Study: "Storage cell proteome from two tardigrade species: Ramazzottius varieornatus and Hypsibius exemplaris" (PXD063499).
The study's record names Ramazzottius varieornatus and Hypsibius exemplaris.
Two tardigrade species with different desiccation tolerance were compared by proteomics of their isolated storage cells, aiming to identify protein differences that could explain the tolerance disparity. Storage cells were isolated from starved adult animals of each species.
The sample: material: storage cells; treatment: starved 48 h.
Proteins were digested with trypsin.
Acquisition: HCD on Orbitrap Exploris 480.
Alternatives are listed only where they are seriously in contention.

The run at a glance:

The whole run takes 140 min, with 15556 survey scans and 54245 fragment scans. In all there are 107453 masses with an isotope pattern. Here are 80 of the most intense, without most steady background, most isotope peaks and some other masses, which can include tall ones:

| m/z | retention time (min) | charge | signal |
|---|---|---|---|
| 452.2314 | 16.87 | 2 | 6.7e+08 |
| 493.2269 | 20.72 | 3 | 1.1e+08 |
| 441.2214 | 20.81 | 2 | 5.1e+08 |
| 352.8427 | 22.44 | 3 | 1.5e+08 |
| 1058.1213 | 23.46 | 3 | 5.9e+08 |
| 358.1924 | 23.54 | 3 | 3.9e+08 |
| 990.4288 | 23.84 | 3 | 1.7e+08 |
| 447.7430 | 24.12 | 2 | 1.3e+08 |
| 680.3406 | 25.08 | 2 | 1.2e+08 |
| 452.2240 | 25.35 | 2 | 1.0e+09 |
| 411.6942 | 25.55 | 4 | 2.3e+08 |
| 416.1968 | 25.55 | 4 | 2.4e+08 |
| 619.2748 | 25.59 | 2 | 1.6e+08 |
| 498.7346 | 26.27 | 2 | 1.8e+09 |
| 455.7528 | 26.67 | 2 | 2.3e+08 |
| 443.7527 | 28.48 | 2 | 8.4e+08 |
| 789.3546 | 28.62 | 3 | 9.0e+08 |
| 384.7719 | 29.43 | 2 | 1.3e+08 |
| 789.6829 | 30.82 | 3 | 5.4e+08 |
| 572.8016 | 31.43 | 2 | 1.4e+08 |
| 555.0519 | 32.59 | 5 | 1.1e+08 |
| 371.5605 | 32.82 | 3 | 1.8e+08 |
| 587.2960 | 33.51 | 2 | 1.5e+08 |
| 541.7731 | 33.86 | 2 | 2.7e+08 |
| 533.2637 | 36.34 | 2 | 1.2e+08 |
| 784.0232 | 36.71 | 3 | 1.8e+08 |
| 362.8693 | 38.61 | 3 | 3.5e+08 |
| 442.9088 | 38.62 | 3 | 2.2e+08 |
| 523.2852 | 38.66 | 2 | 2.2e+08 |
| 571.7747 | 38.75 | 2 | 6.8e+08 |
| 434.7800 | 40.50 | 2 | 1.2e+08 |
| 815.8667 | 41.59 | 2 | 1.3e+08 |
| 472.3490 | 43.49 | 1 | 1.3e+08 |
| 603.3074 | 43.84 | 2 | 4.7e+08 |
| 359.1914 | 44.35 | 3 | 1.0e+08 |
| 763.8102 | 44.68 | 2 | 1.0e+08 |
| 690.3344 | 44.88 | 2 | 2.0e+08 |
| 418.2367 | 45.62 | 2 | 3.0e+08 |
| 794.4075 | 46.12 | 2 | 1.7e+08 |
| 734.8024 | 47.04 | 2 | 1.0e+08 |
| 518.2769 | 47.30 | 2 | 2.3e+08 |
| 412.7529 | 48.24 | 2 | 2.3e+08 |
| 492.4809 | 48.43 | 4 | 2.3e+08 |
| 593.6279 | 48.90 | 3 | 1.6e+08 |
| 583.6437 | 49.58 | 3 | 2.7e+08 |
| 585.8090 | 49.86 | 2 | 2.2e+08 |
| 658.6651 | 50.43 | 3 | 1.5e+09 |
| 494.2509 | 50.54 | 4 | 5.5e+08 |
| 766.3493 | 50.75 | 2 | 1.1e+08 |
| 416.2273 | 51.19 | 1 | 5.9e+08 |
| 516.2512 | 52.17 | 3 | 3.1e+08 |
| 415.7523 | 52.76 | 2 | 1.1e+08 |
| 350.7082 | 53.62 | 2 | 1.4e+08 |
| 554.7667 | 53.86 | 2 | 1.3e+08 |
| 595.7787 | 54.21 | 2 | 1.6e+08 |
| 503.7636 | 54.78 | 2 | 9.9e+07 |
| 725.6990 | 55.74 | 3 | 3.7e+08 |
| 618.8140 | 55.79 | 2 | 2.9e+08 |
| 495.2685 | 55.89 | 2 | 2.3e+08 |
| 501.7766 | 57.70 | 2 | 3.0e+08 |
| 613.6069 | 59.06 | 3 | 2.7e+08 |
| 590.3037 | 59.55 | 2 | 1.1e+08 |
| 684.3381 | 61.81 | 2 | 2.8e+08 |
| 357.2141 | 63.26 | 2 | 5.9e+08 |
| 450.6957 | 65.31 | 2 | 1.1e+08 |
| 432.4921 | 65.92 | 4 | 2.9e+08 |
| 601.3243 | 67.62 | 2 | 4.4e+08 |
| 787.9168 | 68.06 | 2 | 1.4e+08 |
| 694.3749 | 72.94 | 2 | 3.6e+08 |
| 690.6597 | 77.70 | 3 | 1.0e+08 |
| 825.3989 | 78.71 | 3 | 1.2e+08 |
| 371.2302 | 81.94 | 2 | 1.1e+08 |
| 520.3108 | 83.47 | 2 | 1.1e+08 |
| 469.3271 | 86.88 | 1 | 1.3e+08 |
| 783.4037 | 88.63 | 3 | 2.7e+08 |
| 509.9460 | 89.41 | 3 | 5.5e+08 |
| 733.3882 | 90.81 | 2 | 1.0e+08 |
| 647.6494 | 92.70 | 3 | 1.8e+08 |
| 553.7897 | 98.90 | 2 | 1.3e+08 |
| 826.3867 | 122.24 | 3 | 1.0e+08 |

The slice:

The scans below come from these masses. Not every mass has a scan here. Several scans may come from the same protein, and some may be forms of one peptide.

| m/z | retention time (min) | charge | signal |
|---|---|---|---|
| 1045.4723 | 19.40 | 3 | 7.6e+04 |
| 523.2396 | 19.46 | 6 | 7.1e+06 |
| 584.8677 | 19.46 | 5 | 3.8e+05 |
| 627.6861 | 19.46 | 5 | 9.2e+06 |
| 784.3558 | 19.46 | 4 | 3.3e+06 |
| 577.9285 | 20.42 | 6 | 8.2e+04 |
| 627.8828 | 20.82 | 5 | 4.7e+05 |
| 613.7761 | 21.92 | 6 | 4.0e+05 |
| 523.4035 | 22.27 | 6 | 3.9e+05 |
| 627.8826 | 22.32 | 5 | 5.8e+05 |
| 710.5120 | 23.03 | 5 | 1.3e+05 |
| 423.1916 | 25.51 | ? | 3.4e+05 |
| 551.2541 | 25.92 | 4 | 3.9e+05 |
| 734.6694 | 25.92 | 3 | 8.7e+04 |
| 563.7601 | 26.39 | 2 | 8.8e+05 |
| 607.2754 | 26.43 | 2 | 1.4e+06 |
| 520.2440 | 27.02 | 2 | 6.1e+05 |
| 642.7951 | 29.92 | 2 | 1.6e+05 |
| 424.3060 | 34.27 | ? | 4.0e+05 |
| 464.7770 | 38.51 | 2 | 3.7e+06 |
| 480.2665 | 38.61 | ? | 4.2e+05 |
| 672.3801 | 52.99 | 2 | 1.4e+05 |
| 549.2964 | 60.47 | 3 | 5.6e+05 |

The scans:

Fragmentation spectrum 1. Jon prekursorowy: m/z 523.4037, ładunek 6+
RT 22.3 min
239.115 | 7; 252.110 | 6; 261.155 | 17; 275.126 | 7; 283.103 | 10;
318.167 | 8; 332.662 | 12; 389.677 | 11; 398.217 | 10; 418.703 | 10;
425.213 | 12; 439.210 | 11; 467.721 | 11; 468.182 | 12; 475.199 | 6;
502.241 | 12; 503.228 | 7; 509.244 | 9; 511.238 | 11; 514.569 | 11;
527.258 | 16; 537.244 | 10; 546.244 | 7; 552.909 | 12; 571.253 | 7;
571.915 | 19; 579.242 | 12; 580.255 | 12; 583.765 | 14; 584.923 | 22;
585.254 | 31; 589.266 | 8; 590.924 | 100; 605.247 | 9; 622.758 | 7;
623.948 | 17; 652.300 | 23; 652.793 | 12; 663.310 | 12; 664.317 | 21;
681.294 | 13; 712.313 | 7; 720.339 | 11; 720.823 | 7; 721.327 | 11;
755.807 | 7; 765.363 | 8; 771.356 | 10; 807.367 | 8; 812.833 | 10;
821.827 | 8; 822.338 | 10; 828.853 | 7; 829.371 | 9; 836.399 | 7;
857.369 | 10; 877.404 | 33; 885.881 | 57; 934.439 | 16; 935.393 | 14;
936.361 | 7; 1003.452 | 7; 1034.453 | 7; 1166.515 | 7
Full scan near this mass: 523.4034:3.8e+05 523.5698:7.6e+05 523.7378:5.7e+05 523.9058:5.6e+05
Proposed sequence: DVANHSGPVGSSSAVGGN[Deamidated]THHGSADATHEHNK
Chance of being right: 95%
Protein: Uncharacterized protein (RvY_00942-1, A0A1D1UEJ7)
Peak labels: [(239.115, "internal TH"), (252.110, "internal NH"), (261.155, "y2"), (275.126, "internal HH"), (332.662, "y5(2+)"), (389.677, "b8(2+)"), (398.217, "y3"), (418.703, "y7(2+)"), (439.210, "b9(2+)"), (467.721, "b10(2+)"), (503.228, "y9-NH3(2+)"), (509.244, "y4-H2O"), (511.238, "b11(2+)"), (514.569, "y14(3+)"), (527.258, "y4"), (537.244, "b5"), (546.244, "b12-NH3(2+)"), (552.909, "y15(3+)"), (571.915, "y16(3+)"), (583.765, "y11(2+)"), (589.266, "b13-H2O(2+)"), (590.924, "y17(3+)"), (623.948, "y18(3+)"), (652.300, "y12(2+)"), (664.317, "y5"), (681.294, "b7"), (712.313, "y13-NH3(2+)"), (720.823, "y13(2+)"), (721.327, "y13(2+) isotope"), (765.363, "y6"), (771.356, "y14(2+)"), (828.853, "y15(2+)"), (836.399, "y7"), (857.369, "y16(2+)"), (877.404, "b9"), (885.881, "y17(2+)"), (934.439, "b10"), (1003.452, "b11-H2O"), (1166.515, "y11")]

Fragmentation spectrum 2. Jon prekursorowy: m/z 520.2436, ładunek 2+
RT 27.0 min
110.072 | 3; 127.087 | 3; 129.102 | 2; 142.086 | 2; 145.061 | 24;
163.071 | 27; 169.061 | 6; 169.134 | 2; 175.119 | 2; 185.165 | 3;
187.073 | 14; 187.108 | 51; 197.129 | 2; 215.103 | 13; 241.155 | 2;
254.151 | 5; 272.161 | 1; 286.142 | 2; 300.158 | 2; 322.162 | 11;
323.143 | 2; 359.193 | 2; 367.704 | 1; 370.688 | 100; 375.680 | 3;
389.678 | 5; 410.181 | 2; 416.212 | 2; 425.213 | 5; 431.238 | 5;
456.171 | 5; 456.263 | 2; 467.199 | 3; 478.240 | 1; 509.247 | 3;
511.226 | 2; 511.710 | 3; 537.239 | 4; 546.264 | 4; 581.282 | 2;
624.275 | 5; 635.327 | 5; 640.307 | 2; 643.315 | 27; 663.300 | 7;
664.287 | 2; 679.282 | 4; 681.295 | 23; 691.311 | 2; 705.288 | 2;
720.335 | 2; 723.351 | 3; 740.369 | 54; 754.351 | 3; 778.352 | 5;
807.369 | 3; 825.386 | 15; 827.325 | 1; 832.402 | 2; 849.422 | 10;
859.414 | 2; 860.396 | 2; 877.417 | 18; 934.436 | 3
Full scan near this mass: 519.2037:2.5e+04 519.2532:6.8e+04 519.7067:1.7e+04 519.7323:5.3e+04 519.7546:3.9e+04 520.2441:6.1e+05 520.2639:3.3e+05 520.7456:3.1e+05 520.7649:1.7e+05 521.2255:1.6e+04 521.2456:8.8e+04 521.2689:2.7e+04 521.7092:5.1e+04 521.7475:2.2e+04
Against scan 1, this peptide measures about 2095.91 Da lighter. Shared peaks include scan 1's b5, b7, b8(2+), b9 and b10.
Proposed sequence: DVANHSGPVGS
Chance of being right: 99%
Protein: Uncharacterized protein (RvY_00942-1, A0A1D1UEJ7)
Peak labels: [(110.072, "H immonium"), (145.061, "y2-H2O"), (163.071, "y2"), (187.108, "a2"), (215.103, "b2"), (254.151, "internal GPV"), (286.142, "b3"), (359.193, "y4"), (389.678, "b8(2+)"), (410.181, "internal ANHS"), (416.212, "y5"), (509.247, "a5"), (537.239, "b5"), (624.275, "b6"), (640.307, "y7"), (681.295, "b7"), (754.351, "y8"), (778.352, "b8"), (807.369, "y9-H2O"), (825.386, "y9"), (849.422, "a9"), (859.414, "b9-H2O"), (860.396, "b9-NH3"), (877.417, "b9"), (934.436, "b10")]

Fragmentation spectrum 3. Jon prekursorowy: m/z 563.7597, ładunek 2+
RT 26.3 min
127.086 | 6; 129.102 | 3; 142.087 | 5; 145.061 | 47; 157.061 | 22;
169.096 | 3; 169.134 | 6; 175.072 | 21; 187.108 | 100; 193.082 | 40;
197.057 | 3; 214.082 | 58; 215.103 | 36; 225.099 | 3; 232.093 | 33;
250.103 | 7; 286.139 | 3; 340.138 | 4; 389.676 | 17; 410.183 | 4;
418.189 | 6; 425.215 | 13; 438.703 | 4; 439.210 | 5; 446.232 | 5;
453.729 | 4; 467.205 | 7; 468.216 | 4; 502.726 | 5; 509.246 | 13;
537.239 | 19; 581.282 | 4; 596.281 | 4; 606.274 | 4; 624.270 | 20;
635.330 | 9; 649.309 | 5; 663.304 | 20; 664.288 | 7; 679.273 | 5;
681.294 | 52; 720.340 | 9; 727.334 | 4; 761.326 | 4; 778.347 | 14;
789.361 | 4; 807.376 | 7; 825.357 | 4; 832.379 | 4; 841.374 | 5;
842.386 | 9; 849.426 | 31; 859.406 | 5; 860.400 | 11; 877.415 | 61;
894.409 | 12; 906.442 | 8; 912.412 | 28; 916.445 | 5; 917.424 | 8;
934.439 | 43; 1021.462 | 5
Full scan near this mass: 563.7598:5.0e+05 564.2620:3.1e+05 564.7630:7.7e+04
Against scan 2, this peptide measures about 87.03 Da heavier. Recurring here: scan 2's b3, b5, b6, b7, b8, b8(2+), b9 and b10. Shifted by that mass: scan 2's y2 to 250.103 (y3 here), y7 to 727.334 (y8 here), y8 to 841.374 (y9 here), y9 to 912.412 (y10 here).
Proposed sequence: DVANHSGPVGSS
Chance of being right: 99%
Protein: Uncharacterized protein (RvY_00942-1, A0A1D1UEJ7)
Peak labels: [(145.061, "internal SG"), (175.072, "y2-H2O"), (187.108, "a2"), (193.082, "y2"), (215.103, "b2"), (225.099, "internal HS"), (232.093, "y3-H2O"), (250.103, "y3"), (286.139, "b3"), (389.676, "b8(2+)"), (439.210, "b9(2+)"), (502.726, "b11-NH3(2+)"), (509.246, "a5"), (537.239, "b5"), (596.281, "a6"), (624.270, "b6"), (681.294, "b7"), (727.334, "y8"), (761.326, "b8-NH3"), (778.347, "b8"), (841.374, "y9"), (859.406, "b9-H2O"), (877.415, "b9"), (894.409, "y10-H2O"), (906.442, "a10"), (912.412, "y10"), (934.439, "b10"), (1021.462, "b11")]

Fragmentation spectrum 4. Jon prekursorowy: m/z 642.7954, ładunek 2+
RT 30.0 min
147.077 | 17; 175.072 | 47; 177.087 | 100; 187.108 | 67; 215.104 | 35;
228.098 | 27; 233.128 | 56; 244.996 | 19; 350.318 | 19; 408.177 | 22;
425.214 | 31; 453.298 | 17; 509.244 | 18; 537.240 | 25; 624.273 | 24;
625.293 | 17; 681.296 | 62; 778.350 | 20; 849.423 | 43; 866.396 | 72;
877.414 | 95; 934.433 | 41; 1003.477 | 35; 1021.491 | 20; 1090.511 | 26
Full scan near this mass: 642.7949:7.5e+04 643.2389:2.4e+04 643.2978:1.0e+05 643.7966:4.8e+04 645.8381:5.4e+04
Relative to scan 3, the neutral mass is about 158.07 Da heavier. The peaks in common include that scan's b2, b5, b6, b7, b8, b9 and b10. Shifted by that mass: scan 3's y3 to 408.177 (y5 here).
Proposed sequence: DVANHSGPVGSSSA
Chance of being right: 99%
Protein: Uncharacterized protein (RvY_00942-1, A0A1D1UEJ7)
Peak labels: [(147.077, "internal SS-CO"), (175.072, "internal SS"), (177.087, "y2"), (187.108, "a2"), (215.104, "b2"), (408.177, "y5"), (509.244, "a5"), (537.240, "b5"), (624.273, "b6"), (681.296, "b7"), (778.350, "b8"), (849.423, "a9"), (877.414, "b9"), (934.433, "b10")]

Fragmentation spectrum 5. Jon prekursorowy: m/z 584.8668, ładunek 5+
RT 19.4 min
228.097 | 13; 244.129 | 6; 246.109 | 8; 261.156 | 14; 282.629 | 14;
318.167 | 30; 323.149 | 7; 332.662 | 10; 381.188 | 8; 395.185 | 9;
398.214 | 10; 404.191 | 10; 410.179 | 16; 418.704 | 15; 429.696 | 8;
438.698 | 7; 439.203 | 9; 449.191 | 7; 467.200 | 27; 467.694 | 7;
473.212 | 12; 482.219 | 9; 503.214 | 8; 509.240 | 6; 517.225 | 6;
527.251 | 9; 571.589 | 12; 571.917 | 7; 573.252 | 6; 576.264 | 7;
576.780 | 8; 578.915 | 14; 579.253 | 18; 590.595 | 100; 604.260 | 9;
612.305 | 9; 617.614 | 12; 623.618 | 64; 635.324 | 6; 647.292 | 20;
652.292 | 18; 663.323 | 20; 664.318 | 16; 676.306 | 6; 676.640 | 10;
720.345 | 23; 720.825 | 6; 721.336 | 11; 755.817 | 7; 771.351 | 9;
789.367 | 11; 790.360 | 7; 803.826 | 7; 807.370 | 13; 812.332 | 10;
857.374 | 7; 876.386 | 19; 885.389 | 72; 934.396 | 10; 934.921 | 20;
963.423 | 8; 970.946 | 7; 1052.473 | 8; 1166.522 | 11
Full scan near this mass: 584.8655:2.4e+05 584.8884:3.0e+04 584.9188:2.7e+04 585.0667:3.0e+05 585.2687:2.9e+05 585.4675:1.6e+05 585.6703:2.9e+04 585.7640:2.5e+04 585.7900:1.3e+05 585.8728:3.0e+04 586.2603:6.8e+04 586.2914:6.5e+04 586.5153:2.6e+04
Relative to scan 1, the neutral mass is about 215.08 Da lighter. Recurring here: that scan's y4, y5, y5(2+), y7(2+), y11, y12(2+), y13(2+) and y14(2+).
Proposed sequence: ANHSGPVGSSSAVGGNTHHGSADATHEHNK
Chance of being right: 99%
Protein: Uncharacterized protein (RvY_00942-1, A0A1D1UEJ7)
Peak labels: [(228.097, "internal SSA-H2O"), (244.129, "y2-NH3"), (246.109, "internal SSA"), (261.156, "y2"), (282.629, "b6(2+)"), (323.149, "b3"), (332.662, "y5(2+)"), (381.188, "y3-NH3"), (395.185, "b9-H2O(2+)"), (398.214, "y3"), (404.191, "b9(2+)"), (410.179, "b4"), (418.704, "y7(2+)"), (438.698, "b10-H2O(2+)"), (439.203, "a5"), (449.191, "b5-H2O"), (467.200, "b5"), (482.219, "b11-H2O(2+)"), (509.240, "y4-H2O"), (527.251, "y4"), (571.589, "y16(3+)"), (590.595, "y17(3+)"), (623.618, "y18(3+)"), (635.324, "a7"), (647.292, "y19(3+)"), (652.292, "y12(2+)"), (663.323, "b7"), (664.318, "y5"), (676.306, "y20(3+)"), (676.640, "y20(3+) isotope"), (720.345, "b8"), (720.825, "y13(2+)"), (771.351, "y14(2+)"), (789.367, "b9-H2O"), (790.360, "b9-NH3"), (807.370, "b9"), (876.386, "b10-H2O"), (885.389, "y17(2+)"), (934.396, "y8-NH3"), (934.921, "y18(2+)"), (963.423, "b11-H2O"), (1052.473, "b12"), (1166.522, "y11")]

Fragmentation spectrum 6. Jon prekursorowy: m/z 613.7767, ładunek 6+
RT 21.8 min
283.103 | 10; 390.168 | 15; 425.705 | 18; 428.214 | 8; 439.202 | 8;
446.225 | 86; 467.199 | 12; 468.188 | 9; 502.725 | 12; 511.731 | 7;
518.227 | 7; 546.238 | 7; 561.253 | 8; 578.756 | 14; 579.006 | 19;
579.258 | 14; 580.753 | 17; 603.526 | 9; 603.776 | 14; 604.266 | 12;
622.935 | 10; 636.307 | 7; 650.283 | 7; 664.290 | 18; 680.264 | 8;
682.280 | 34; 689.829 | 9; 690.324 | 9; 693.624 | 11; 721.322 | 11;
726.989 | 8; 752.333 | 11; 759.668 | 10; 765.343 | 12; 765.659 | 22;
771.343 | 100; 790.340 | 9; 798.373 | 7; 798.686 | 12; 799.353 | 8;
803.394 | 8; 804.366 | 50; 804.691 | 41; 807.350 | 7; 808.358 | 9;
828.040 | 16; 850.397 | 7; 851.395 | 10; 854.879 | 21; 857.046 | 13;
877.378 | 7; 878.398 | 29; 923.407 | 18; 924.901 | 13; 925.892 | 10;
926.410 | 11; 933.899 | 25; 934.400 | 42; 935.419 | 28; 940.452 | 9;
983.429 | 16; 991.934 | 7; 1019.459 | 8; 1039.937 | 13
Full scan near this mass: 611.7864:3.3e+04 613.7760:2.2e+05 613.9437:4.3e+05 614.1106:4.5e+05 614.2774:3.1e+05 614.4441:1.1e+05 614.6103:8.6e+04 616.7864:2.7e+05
Compared with scan 1, this peptide measures about 542.24 Da heavier. Moved by the same mass, divided by the ion's charge: that scan's y2 to 803.394 (y7 here), y3 to 940.452 (y8 here), y5(2+) to 603.776 (y10(2+) here), y7(2+) to 689.829 (y12(2+) here), y11(2+) to 854.879 (y16(2+) here).
Proposed sequence: DVAN[Deamidated]HSGPVGSSSAVGGNTHHGSADATHEHNKDPDSK
Chance of being right: 90%
Protein: Uncharacterized protein (RvY_00942-1, A0A1D1UEJ7)
Peak labels: [(390.168, "b8(2+)"), (428.214, "y4-H2O"), (446.225, "y4"), (502.725, "b11-H2O(2+)"), (511.731, "b11(2+)"), (546.238, "b12-H2O(2+)"), (561.253, "y5"), (603.776, "y10(2+)"), (682.280, "b7"), (689.829, "y12(2+)"), (690.324, "y12(2+) isotope"), (752.333, "y21(3+)"), (771.343, "y22(3+)"), (803.394, "y7"), (804.366, "y23(3+)"), (828.040, "y24(3+)"), (854.879, "y16(2+)"), (857.046, "y25(3+)"), (878.398, "b9"), (923.407, "y17(2+)"), (935.419, "b10"), (940.452, "y8"), (983.429, "y18-NH3(2+)"), (991.934, "y18(2+)")]

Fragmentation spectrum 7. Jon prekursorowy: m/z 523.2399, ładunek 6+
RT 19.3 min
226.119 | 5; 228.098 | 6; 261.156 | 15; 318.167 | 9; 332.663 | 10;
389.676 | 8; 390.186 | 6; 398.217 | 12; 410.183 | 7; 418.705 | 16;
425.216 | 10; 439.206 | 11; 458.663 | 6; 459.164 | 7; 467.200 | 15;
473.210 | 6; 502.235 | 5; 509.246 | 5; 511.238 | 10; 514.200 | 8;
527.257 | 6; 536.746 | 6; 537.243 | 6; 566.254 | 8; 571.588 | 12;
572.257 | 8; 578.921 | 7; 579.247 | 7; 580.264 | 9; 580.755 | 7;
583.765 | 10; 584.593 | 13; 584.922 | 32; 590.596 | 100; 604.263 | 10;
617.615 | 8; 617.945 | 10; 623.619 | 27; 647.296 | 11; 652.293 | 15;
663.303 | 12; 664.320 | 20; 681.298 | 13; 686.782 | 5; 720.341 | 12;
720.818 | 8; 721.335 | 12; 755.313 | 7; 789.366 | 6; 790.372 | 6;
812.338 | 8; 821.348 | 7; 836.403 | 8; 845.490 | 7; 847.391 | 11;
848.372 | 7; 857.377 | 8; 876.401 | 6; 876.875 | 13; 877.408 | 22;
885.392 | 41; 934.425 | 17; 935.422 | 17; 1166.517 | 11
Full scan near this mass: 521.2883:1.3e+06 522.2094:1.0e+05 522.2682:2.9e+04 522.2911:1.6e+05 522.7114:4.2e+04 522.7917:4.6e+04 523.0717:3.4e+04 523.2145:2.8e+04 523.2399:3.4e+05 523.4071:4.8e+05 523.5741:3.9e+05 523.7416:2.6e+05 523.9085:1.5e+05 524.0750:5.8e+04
Relative to scan 1, the neutral mass is about 0.98 Da lighter. Shared peaks include that scan's y5, y5(2+), y7, y7(2+), y11, y11(2+), y12(2+) and y13(2+). Shifted by that mass, divided by the ion's charge: that scan's y16(3+) to 571.588, y17(2+) to 885.392, y17(3+) to 590.596, y18(3+) to 623.619.
Proposed sequence: DVANHSGPVGSSSAVGGNTHHGSADATHEHNK
Chance of being right: 99%
Protein: Uncharacterized protein (RvY_00942-1, A0A1D1UEJ7)
Peak labels: [(261.156, "y2"), (332.663, "y5(2+)"), (389.676, "b8(2+)"), (398.217, "y3"), (418.705, "y7(2+)"), (439.206, "b9(2+)"), (502.235, "b11-H2O(2+)"), (509.246, "y4-H2O"), (511.238, "b11(2+)"), (527.257, "y4"), (537.243, "b5"), (571.588, "y16(3+)"), (583.765, "y11(2+)"), (590.596, "y17(3+)"), (623.619, "y18(3+)"), (647.296, "y19(3+)"), (652.293, "y12(2+)"), (664.320, "y5"), (681.298, "b7"), (720.818, "y13(2+)"), (836.403, "y7"), (848.372, "y16-NH3(2+)"), (876.875, "y17-NH3(2+)"), (877.408, "b9"), (885.392, "y17(2+)"), (934.425, "b10"), (935.422, "b10 isotope"), (1166.517, "y11")]

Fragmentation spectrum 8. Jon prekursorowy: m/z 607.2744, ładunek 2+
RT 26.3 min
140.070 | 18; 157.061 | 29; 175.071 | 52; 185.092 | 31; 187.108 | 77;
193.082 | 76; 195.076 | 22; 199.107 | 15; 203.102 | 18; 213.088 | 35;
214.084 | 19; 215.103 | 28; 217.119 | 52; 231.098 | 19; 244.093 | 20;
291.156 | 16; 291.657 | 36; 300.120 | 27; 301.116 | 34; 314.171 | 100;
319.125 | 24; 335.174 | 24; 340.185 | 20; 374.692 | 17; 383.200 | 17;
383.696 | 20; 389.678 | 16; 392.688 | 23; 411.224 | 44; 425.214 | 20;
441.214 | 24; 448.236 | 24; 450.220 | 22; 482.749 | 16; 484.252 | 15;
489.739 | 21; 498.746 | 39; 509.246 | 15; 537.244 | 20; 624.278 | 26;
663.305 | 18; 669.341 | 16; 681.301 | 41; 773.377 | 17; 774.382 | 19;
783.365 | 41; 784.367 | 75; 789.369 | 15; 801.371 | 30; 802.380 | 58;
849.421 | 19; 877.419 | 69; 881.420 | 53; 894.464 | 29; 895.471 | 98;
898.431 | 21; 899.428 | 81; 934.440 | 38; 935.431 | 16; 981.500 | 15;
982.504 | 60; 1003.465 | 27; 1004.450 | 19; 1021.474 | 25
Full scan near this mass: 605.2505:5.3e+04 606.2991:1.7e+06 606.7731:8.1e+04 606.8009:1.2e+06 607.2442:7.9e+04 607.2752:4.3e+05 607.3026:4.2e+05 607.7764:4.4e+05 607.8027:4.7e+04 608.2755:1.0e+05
Relative to scan 4, this peptide measures about 71.04 Da lighter. Shared peaks include scan 4's b2, b5, b6, b7, b9 and b10.
Proposed sequence: DVANHSGPVGSSS
Chance of being right: 99%
Protein: Uncharacterized protein (RvY_00942-1, A0A1D1UEJ7)
Peak labels: [(175.071, "y2-H2O"), (187.108, "a2"), (193.082, "y2"), (215.103, "b2"), (319.125, "y4-H2O"), (389.678, "b8(2+)"), (509.246, "a5"), (537.244, "b5"), (624.278, "b6"), (681.301, "b7"), (849.421, "a9"), (877.419, "b9"), (934.440, "b10"), (1003.465, "b11-H2O"), (1004.450, "b11-NH3"), (1021.474, "b11")]

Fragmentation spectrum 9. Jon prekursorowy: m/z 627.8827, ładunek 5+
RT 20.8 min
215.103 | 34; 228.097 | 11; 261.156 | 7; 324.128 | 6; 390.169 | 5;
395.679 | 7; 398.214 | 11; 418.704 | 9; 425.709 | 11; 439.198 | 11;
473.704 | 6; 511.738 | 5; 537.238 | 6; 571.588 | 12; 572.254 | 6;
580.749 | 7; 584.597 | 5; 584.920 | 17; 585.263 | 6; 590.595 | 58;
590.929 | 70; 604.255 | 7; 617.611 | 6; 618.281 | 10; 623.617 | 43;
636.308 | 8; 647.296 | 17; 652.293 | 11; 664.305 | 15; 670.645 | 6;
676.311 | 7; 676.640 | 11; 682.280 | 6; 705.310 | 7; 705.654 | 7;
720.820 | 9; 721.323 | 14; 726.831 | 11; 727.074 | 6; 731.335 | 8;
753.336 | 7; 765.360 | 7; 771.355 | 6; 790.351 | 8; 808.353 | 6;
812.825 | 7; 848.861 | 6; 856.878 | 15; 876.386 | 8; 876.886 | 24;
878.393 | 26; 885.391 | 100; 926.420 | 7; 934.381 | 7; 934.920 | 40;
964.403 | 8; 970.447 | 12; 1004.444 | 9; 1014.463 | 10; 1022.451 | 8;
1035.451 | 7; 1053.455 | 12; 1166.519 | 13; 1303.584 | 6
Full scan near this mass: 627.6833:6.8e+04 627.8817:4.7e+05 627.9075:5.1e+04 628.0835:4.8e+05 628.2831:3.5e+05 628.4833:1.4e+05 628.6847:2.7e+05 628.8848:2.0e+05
Same neutral mass as scan 1, at another charge, but 2 min earlier. A modification may sit on another residue here, which would move the fragments between the two sites. The peaks in common include that scan's y2, y3, y6, y7(2+), y11, y12(2+), y13(2+) and y14(2+).
Proposed sequence: DVAN[Deamidated]HSGPVGSSSAVGGNTHHGSADATHEHNK
Chance of being right: 80%
Protein: Uncharacterized protein (RvY_00942-1, A0A1D1UEJ7), if the peptide is right
Peak labels: [(215.103, "b2"), (261.156, "y2"), (324.128, "internal AN[Deamidated]H"), (390.169, "b8(2+)"), (398.214, "y3"), (418.704, "y7(2+)"), (571.588, "y16(3+)"), (590.595, "y17(3+)"), (590.929, "y17(3+) isotope"), (623.617, "y18(3+)"), (647.296, "y19(3+)"), (652.293, "y12(2+)"), (676.311, "b22(3+)"), (676.640, "b22(3+) isotope"), (682.280, "b7"), (705.310, "b23(3+)"), (720.820, "y13(2+)"), (721.323, "y13(2+) isotope"), (753.336, "y23(3+)"), (765.360, "y6"), (771.355, "y14(2+)"), (856.878, "y16(2+)"), (876.386, "y17-H2O(2+)"), (876.886, "y17-NH3(2+)"), (878.393, "b9"), (885.391, "y17(2+)"), (926.420, "y18-NH3(2+)"), (934.920, "y18(2+)"), (970.447, "y19(2+)"), (1004.444, "b11-H2O"), (1022.451, "b11"), (1166.519, "y11"), (1303.584, "y12")]

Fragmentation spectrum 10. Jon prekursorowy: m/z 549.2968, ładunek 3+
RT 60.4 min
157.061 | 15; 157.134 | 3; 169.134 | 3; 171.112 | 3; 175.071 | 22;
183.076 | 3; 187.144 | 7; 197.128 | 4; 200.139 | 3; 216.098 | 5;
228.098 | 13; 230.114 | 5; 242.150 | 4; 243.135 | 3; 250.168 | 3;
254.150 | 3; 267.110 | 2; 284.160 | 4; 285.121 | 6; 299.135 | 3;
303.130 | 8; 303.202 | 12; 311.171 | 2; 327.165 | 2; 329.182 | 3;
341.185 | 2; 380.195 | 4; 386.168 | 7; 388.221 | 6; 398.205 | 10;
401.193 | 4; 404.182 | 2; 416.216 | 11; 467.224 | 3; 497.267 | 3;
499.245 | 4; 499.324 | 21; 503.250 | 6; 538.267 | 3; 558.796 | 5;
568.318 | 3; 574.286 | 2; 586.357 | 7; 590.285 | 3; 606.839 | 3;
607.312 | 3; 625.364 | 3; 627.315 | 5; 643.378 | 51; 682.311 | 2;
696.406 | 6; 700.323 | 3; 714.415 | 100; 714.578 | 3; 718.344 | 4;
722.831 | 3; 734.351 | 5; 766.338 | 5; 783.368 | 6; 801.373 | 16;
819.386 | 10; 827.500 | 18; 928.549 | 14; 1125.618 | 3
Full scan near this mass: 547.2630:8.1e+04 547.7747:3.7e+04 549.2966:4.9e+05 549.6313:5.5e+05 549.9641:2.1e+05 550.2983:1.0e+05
Proposed sequence: SSAGLSSQTIAGSPVGVK
Chance of being right: 99%
Protein: Uncharacterized protein (RvY_00942-1, A0A1D1UEJ7)
Peak labels: [(157.061, "b2-H2O"), (169.134, "internal PV-CO"), (171.112, "internal GL"), (175.071, "b2"), (197.128, "internal PV"), (216.098, "internal SQ"), (228.098, "b3-H2O"), (230.114, "internal QT"), (242.150, "internal AGL"), (250.168, "y5(2+)"), (254.150, "internal PVG"), (284.160, "internal SPV"), (285.121, "b4-H2O"), (303.130, "b4"), (303.202, "y3"), (329.182, "internal SAGL"), (341.185, "internal GSPV"), (388.221, "a5"), (398.205, "b5-H2O"), (416.216, "b5"), (499.324, "y5"), (503.250, "b6"), (586.357, "y6"), (590.285, "b7"), (606.839, "y13-H2O(2+)"), (625.364, "y7-H2O"), (643.378, "y7"), (696.406, "y8-H2O"), (700.323, "b8-H2O"), (714.415, "y8"), (718.344, "b8"), (801.373, "b9-H2O"), (819.386, "b9"), (827.500, "y9"), (928.549, "y10"), (1125.618, "y12-H2O")]

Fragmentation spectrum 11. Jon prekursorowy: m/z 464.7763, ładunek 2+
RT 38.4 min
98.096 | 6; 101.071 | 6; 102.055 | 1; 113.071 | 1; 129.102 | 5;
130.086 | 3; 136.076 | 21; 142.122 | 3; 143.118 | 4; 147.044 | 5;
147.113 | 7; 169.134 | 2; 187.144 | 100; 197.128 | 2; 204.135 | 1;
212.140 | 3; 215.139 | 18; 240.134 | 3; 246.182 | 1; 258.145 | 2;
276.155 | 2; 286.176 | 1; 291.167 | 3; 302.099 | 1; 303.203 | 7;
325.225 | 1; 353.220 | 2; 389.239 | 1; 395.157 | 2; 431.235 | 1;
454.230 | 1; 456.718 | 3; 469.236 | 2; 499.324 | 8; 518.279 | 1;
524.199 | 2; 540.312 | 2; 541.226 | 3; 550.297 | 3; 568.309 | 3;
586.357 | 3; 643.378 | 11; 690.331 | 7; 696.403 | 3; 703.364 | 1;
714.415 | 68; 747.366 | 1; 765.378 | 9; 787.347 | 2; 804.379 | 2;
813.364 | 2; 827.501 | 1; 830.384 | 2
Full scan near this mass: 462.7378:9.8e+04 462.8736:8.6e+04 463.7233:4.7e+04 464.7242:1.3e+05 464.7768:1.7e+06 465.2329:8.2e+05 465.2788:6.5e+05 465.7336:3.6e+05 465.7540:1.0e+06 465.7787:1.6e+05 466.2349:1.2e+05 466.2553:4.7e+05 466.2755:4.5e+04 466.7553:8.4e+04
Relative to scan 10, the neutral mass is about 717.33 Da lighter. Shared peaks include scan 10's y3, y5, y6, y7, y8 and y9.
Proposed sequence: TIAGSPVGVK
Chance of being right: 99%
Protein: Uncharacterized protein (RvY_00942-1, A0A1D1UEJ7)
Peak labels: [(129.102, "y1-H2O"), (130.086, "y1-NH3"), (147.113, "y1"), (187.144, "a2"), (197.128, "b2-H2O"), (215.139, "b2"), (246.182, "y2"), (286.176, "b3"), (303.203, "y3"), (353.220, "internal PVGV"), (499.324, "y5"), (586.357, "y6"), (643.378, "y7"), (696.403, "y8-H2O"), (714.415, "y8"), (827.501, "y9")]

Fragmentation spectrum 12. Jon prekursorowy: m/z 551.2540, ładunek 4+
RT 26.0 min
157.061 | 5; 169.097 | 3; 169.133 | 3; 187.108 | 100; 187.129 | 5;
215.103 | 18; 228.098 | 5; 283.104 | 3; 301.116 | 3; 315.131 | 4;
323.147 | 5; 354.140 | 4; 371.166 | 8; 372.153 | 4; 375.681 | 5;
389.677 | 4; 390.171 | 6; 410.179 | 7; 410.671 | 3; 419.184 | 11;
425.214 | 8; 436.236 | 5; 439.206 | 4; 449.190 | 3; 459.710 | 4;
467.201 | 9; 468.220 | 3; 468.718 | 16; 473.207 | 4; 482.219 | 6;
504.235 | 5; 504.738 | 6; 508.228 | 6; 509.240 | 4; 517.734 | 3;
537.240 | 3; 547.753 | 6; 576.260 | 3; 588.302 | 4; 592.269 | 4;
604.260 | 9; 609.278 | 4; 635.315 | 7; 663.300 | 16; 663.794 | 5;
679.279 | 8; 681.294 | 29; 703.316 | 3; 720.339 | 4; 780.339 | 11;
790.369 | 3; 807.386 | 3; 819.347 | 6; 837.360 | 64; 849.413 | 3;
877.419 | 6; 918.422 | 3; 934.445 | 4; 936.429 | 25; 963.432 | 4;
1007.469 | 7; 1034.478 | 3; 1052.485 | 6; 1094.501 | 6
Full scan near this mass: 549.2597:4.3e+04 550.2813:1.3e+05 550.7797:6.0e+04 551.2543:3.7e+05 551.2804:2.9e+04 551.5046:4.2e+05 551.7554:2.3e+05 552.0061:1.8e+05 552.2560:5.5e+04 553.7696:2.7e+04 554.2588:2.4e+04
Against scan 4, the neutral mass is about 917.41 Da heavier. Recurring here: that scan's b2, b5, b7, b9 and b10. Shifted by that mass: that scan's y2 to 1094.501 (y12 here).
Proposed sequence: DVANHSGPVGSSSAVGGNTHHGSA
Chance of being right: 99%
Protein: Uncharacterized protein (RvY_00942-1, A0A1D1UEJ7)
Peak labels: [(187.108, "a2"), (215.103, "b2"), (323.147, "internal ANH"), (371.166, "y4"), (389.677, "b8(2+)"), (410.179, "y9-H2O(2+)"), (410.671, "y9-NH3(2+)"), (419.184, "y9(2+)"), (439.206, "b9(2+)"), (459.710, "y10-H2O(2+)"), (468.718, "y10(2+)"), (504.235, "y11(2+)"), (508.228, "y5"), (537.240, "b5"), (547.753, "y12(2+)"), (609.278, "y6"), (663.300, "y15(2+)"), (681.294, "b7"), (703.316, "b16-NH3(2+)"), (780.339, "y8"), (819.347, "y9-H2O"), (837.360, "y9"), (877.419, "b9"), (918.422, "y10-H2O"), (934.445, "b10"), (936.429, "y10"), (1007.469, "y11"), (1094.501, "y12")]

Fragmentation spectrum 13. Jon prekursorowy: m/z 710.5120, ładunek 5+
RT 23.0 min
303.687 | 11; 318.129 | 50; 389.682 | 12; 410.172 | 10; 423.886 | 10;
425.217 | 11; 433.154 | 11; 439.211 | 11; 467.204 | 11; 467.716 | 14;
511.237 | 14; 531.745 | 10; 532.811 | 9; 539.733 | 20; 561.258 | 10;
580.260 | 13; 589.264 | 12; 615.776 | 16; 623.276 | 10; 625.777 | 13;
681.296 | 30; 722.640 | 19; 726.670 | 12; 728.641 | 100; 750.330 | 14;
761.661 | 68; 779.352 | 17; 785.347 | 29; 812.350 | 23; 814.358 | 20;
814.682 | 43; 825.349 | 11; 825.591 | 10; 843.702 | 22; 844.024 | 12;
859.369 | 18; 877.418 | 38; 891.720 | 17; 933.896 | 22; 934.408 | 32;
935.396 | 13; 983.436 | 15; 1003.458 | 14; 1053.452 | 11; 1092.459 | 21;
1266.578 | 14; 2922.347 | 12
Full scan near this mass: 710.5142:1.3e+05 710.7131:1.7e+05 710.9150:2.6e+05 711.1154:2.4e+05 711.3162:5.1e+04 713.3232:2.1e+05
Relative to scan 7, this peptide measures about 414.13 Da heavier. Recurring here: that scan's b7, b8(2+), b9, b9(2+) and b11(2+). Shifted by that mass, divided by the ion's charge: that scan's y3 to 812.350 (y7 here), y5(2+) to 539.733 (y9(2+) here), y7(2+) to 625.777 (y11(2+) here), y12(2+) to 859.369 (y16(2+) here), y17(2+) to 1092.459 (y21(2+) here).
Proposed sequence: DVANHSGPVGSSSAVGGNTHHGSADATHEHNKDPDS
Chance of being right: 90%
Protein: Uncharacterized protein (RvY_00942-1, A0A1D1UEJ7)
Peak labels: [(318.129, "y3"), (389.682, "b8(2+)"), (433.154, "y4"), (439.211, "b9(2+)"), (467.716, "b10(2+)"), (511.237, "b11(2+)"), (539.733, "y9(2+)"), (561.258, "y5"), (589.264, "b13-H2O(2+)"), (625.777, "y11(2+)"), (681.296, "b7"), (728.641, "y21(3+)"), (761.661, "y22(3+)"), (785.347, "y23(3+)"), (812.350, "y7"), (814.358, "y24(3+)"), (859.369, "y16(2+)"), (877.418, "b9"), (1003.458, "b11-H2O"), (1092.459, "y21(2+)"), (1266.578, "b14")]

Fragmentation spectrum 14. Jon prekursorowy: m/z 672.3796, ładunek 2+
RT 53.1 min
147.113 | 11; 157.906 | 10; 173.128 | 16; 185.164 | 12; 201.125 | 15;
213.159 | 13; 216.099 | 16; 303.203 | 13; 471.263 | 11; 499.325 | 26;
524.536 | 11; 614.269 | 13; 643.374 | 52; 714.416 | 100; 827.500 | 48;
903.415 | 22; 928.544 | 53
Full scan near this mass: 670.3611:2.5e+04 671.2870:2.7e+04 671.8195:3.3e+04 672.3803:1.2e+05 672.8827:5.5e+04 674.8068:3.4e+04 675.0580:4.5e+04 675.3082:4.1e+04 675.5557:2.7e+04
Compared with scan 10, this peptide measures about 302.12 Da lighter. Recurring here: that scan's y3, y5, y7, y8, y9 and y10. Moved by the same mass: scan 10's b6 to 201.125 (b2 here).
Proposed sequence: LSSQTIAGSPVGVK
Chance of being right: 99%
Protein: Uncharacterized protein (RvY_00942-1, A0A1D1UEJ7)
Peak labels: [(147.113, "y1"), (173.128, "a2"), (201.125, "b2"), (216.099, "internal SQ"), (303.203, "y3"), (499.325, "y5"), (643.374, "y7"), (714.416, "y8"), (827.500, "y9"), (928.544, "y10")]

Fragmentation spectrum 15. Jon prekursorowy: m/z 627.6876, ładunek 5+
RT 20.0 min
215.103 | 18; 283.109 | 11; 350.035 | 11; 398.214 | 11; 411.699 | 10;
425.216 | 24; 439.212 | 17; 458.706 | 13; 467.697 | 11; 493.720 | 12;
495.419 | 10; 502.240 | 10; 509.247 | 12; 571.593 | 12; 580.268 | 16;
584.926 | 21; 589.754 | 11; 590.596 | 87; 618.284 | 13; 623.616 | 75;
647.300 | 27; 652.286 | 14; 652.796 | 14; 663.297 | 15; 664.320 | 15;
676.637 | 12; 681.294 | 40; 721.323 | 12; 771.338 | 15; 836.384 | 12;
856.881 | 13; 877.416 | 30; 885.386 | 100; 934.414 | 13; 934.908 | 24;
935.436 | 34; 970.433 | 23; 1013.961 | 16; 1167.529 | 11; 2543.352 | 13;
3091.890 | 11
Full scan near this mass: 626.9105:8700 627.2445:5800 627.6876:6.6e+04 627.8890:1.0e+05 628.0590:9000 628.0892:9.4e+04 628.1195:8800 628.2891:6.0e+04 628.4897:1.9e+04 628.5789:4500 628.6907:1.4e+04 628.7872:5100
The same neutral mass as scan 7, in a different charge state. Recurring here: that scan's y3, y5, y12(2+), y16(3+), y17(2+), y17(3+), y18(3+) and y19(3+).
Proposed sequence: DVANHSGPVGSSSAVGGNTHHGSADATHEHNK
Chance of being right: 90%
Protein: Uncharacterized protein (RvY_00942-1, A0A1D1UEJ7)
Peak labels: [(215.103, "b2"), (398.214, "y3"), (439.212, "b9(2+)"), (467.697, "y8-NH3(2+)"), (502.240, "b11-H2O(2+)"), (509.247, "y4-H2O"), (571.593, "y16(3+)"), (589.754, "b13-NH3(2+)"), (590.596, "y17(3+)"), (623.616, "y18(3+)"), (647.300, "y19(3+)"), (652.286, "y12(2+)"), (663.297, "b7-H2O"), (664.320, "y5"), (681.294, "b7"), (771.338, "y14(2+)"), (856.881, "y16(2+)"), (877.416, "b9"), (885.386, "y17(2+)"), (934.414, "y8-NH3"), (934.908, "y18(2+)"), (970.433, "y19(2+)"), (1013.961, "y20(2+)")]

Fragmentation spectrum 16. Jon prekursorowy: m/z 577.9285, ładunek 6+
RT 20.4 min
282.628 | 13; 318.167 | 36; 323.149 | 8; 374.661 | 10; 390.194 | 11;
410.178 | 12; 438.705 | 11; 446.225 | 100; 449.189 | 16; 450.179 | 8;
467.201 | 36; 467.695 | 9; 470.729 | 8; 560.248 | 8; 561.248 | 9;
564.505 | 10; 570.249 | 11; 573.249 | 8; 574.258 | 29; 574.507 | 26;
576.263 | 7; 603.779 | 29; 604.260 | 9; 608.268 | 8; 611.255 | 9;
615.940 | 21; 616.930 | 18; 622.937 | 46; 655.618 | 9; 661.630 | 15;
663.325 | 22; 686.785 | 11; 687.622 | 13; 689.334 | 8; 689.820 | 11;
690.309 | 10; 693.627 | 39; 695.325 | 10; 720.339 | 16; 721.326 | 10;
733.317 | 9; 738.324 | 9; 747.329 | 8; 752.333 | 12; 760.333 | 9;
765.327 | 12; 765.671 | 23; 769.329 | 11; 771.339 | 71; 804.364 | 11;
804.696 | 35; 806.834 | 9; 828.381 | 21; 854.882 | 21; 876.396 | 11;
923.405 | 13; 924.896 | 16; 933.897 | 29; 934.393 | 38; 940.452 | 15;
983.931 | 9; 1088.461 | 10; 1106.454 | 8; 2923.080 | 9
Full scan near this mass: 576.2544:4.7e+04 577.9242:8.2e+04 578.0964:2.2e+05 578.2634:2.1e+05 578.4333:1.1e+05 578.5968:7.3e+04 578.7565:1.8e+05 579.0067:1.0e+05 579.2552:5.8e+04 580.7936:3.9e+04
Relative to scan 5, this peptide measures about 542.23 Da heavier. Recurring here: scan 5's b3, b4, b5, b6(2+), b7 and b8. Moved by the same mass, divided by the ion's charge: scan 5's y3 to 940.452 (y8 here), y5(2+) to 603.779 (y10(2+) here), y7(2+) to 689.820 (y12(2+) here), y12(2+) to 923.405 (y17(2+) here), y16(3+) to 752.333 (y21(3+) here).
Proposed sequence: ANHSGPVGSSSAVGGNTHHGSADATHEHNKDPDSK
Chance of being right: 99%
Protein: Uncharacterized protein (RvY_00942-1, A0A1D1UEJ7)
Peak labels: [(282.628, "b6(2+)"), (323.149, "b3"), (410.178, "b4"), (438.705, "b10-H2O(2+)"), (446.225, "y4"), (449.189, "b5-H2O"), (450.179, "b5-NH3"), (467.201, "b5"), (470.729, "y8(2+)"), (561.248, "y5"), (570.249, "y16(3+)"), (603.779, "y10(2+)"), (615.940, "y17(3+)"), (661.630, "y18(3+)"), (663.325, "b7"), (689.334, "y6"), (689.820, "y12(2+)"), (690.309, "b16(2+)"), (695.325, "y19(3+)"), (720.339, "b8"), (733.317, "y20(3+)"), (738.324, "y13-H2O(2+)"), (747.329, "y13(2+)"), (752.333, "y21(3+)"), (771.339, "y22(3+)"), (804.364, "y23(3+)"), (854.882, "y16(2+)"), (876.396, "b10-H2O"), (923.405, "y17(2+)"), (940.452, "y8")]

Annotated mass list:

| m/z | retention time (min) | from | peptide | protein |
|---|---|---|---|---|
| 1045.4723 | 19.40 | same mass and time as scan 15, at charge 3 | DVANHSGPVGSSSAVGGNTHHGSADATHEHNK | Uncharacterized protein (A0A1D1UEJ7) |
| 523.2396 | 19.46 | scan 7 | DVANHSGPVGSSSAVGGNTHHGSADATHEHNK | Uncharacterized protein (A0A1D1UEJ7) |
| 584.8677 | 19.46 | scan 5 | ANHSGPVGSSSAVGGNTHHGSADATHEHNK | Uncharacterized protein (A0A1D1UEJ7) |
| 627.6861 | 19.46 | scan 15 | DVANHSGPVGSSSAVGGNTHHGSADATHEHNK | Uncharacterized protein (A0A1D1UEJ7) |
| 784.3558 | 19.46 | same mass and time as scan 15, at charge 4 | DVANHSGPVGSSSAVGGNTHHGSADATHEHNK | Uncharacterized protein (A0A1D1UEJ7) |
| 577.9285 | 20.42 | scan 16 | ANHSGPVGSSSAVGGNTHHGSADATHEHNKDPDSK | Uncharacterized protein (A0A1D1UEJ7) |
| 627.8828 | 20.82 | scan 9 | DVAN[Deamidated]HSGPVGSSSAVGGNTHHGSADATHEHNK (uncertain) | Uncharacterized protein (A0A1D1UEJ7), if the peptide is right |
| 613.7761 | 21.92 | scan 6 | DVAN[Deamidated]HSGPVGSSSAVGGNTHHGSADATHEHNKDPDSK | Uncharacterized protein (A0A1D1UEJ7) |
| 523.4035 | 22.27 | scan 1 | DVANHSGPVGSSSAVGGN[Deamidated]THHGSADATHEHNK | Uncharacterized protein (A0A1D1UEJ7) |
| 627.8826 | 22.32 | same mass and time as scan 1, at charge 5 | DVANHSGPVGSSSAVGGN[Deamidated]THHGSADATHEHNK | Uncharacterized protein (A0A1D1UEJ7) |
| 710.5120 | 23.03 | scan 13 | DVANHSGPVGSSSAVGGNTHHGSADATHEHNKDPDS | Uncharacterized protein (A0A1D1UEJ7) |
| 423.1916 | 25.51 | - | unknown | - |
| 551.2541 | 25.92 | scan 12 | DVANHSGPVGSSSAVGGNTHHGSA | Uncharacterized protein (A0A1D1UEJ7) |
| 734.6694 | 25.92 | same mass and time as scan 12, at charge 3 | DVANHSGPVGSSSAVGGNTHHGSA | Uncharacterized protein (A0A1D1UEJ7) |
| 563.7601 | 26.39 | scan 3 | DVANHSGPVGSS | Uncharacterized protein (A0A1D1UEJ7) |
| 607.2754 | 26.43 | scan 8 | DVANHSGPVGSSS | Uncharacterized protein (A0A1D1UEJ7) |
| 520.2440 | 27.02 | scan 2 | DVANHSGPVGS | Uncharacterized protein (A0A1D1UEJ7) |
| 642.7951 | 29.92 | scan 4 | DVANHSGPVGSSSA | Uncharacterized protein (A0A1D1UEJ7) |
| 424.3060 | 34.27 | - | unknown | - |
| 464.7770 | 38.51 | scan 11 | TIAGSPVGVK | Uncharacterized protein (A0A1D1UEJ7) |
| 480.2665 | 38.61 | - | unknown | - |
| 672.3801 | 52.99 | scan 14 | LSSQTIAGSPVGVK | Uncharacterized protein (A0A1D1UEJ7) |
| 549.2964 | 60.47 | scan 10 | SSAGLSSQTIAGSPVGVK | Uncharacterized protein (A0A1D1UEJ7) |

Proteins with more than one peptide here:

- Scans 1, 2, 3, 4, 5, 6, 7, 8, 10, 11, 12, 13, 14, 15 and 16: 13 peptides of Uncharacterized protein (RvY_00942-1, A0A1D1UEJ7). These scans cover residues 185-202 and 206-242 of its 267 residues. Scan 9 may belong here too.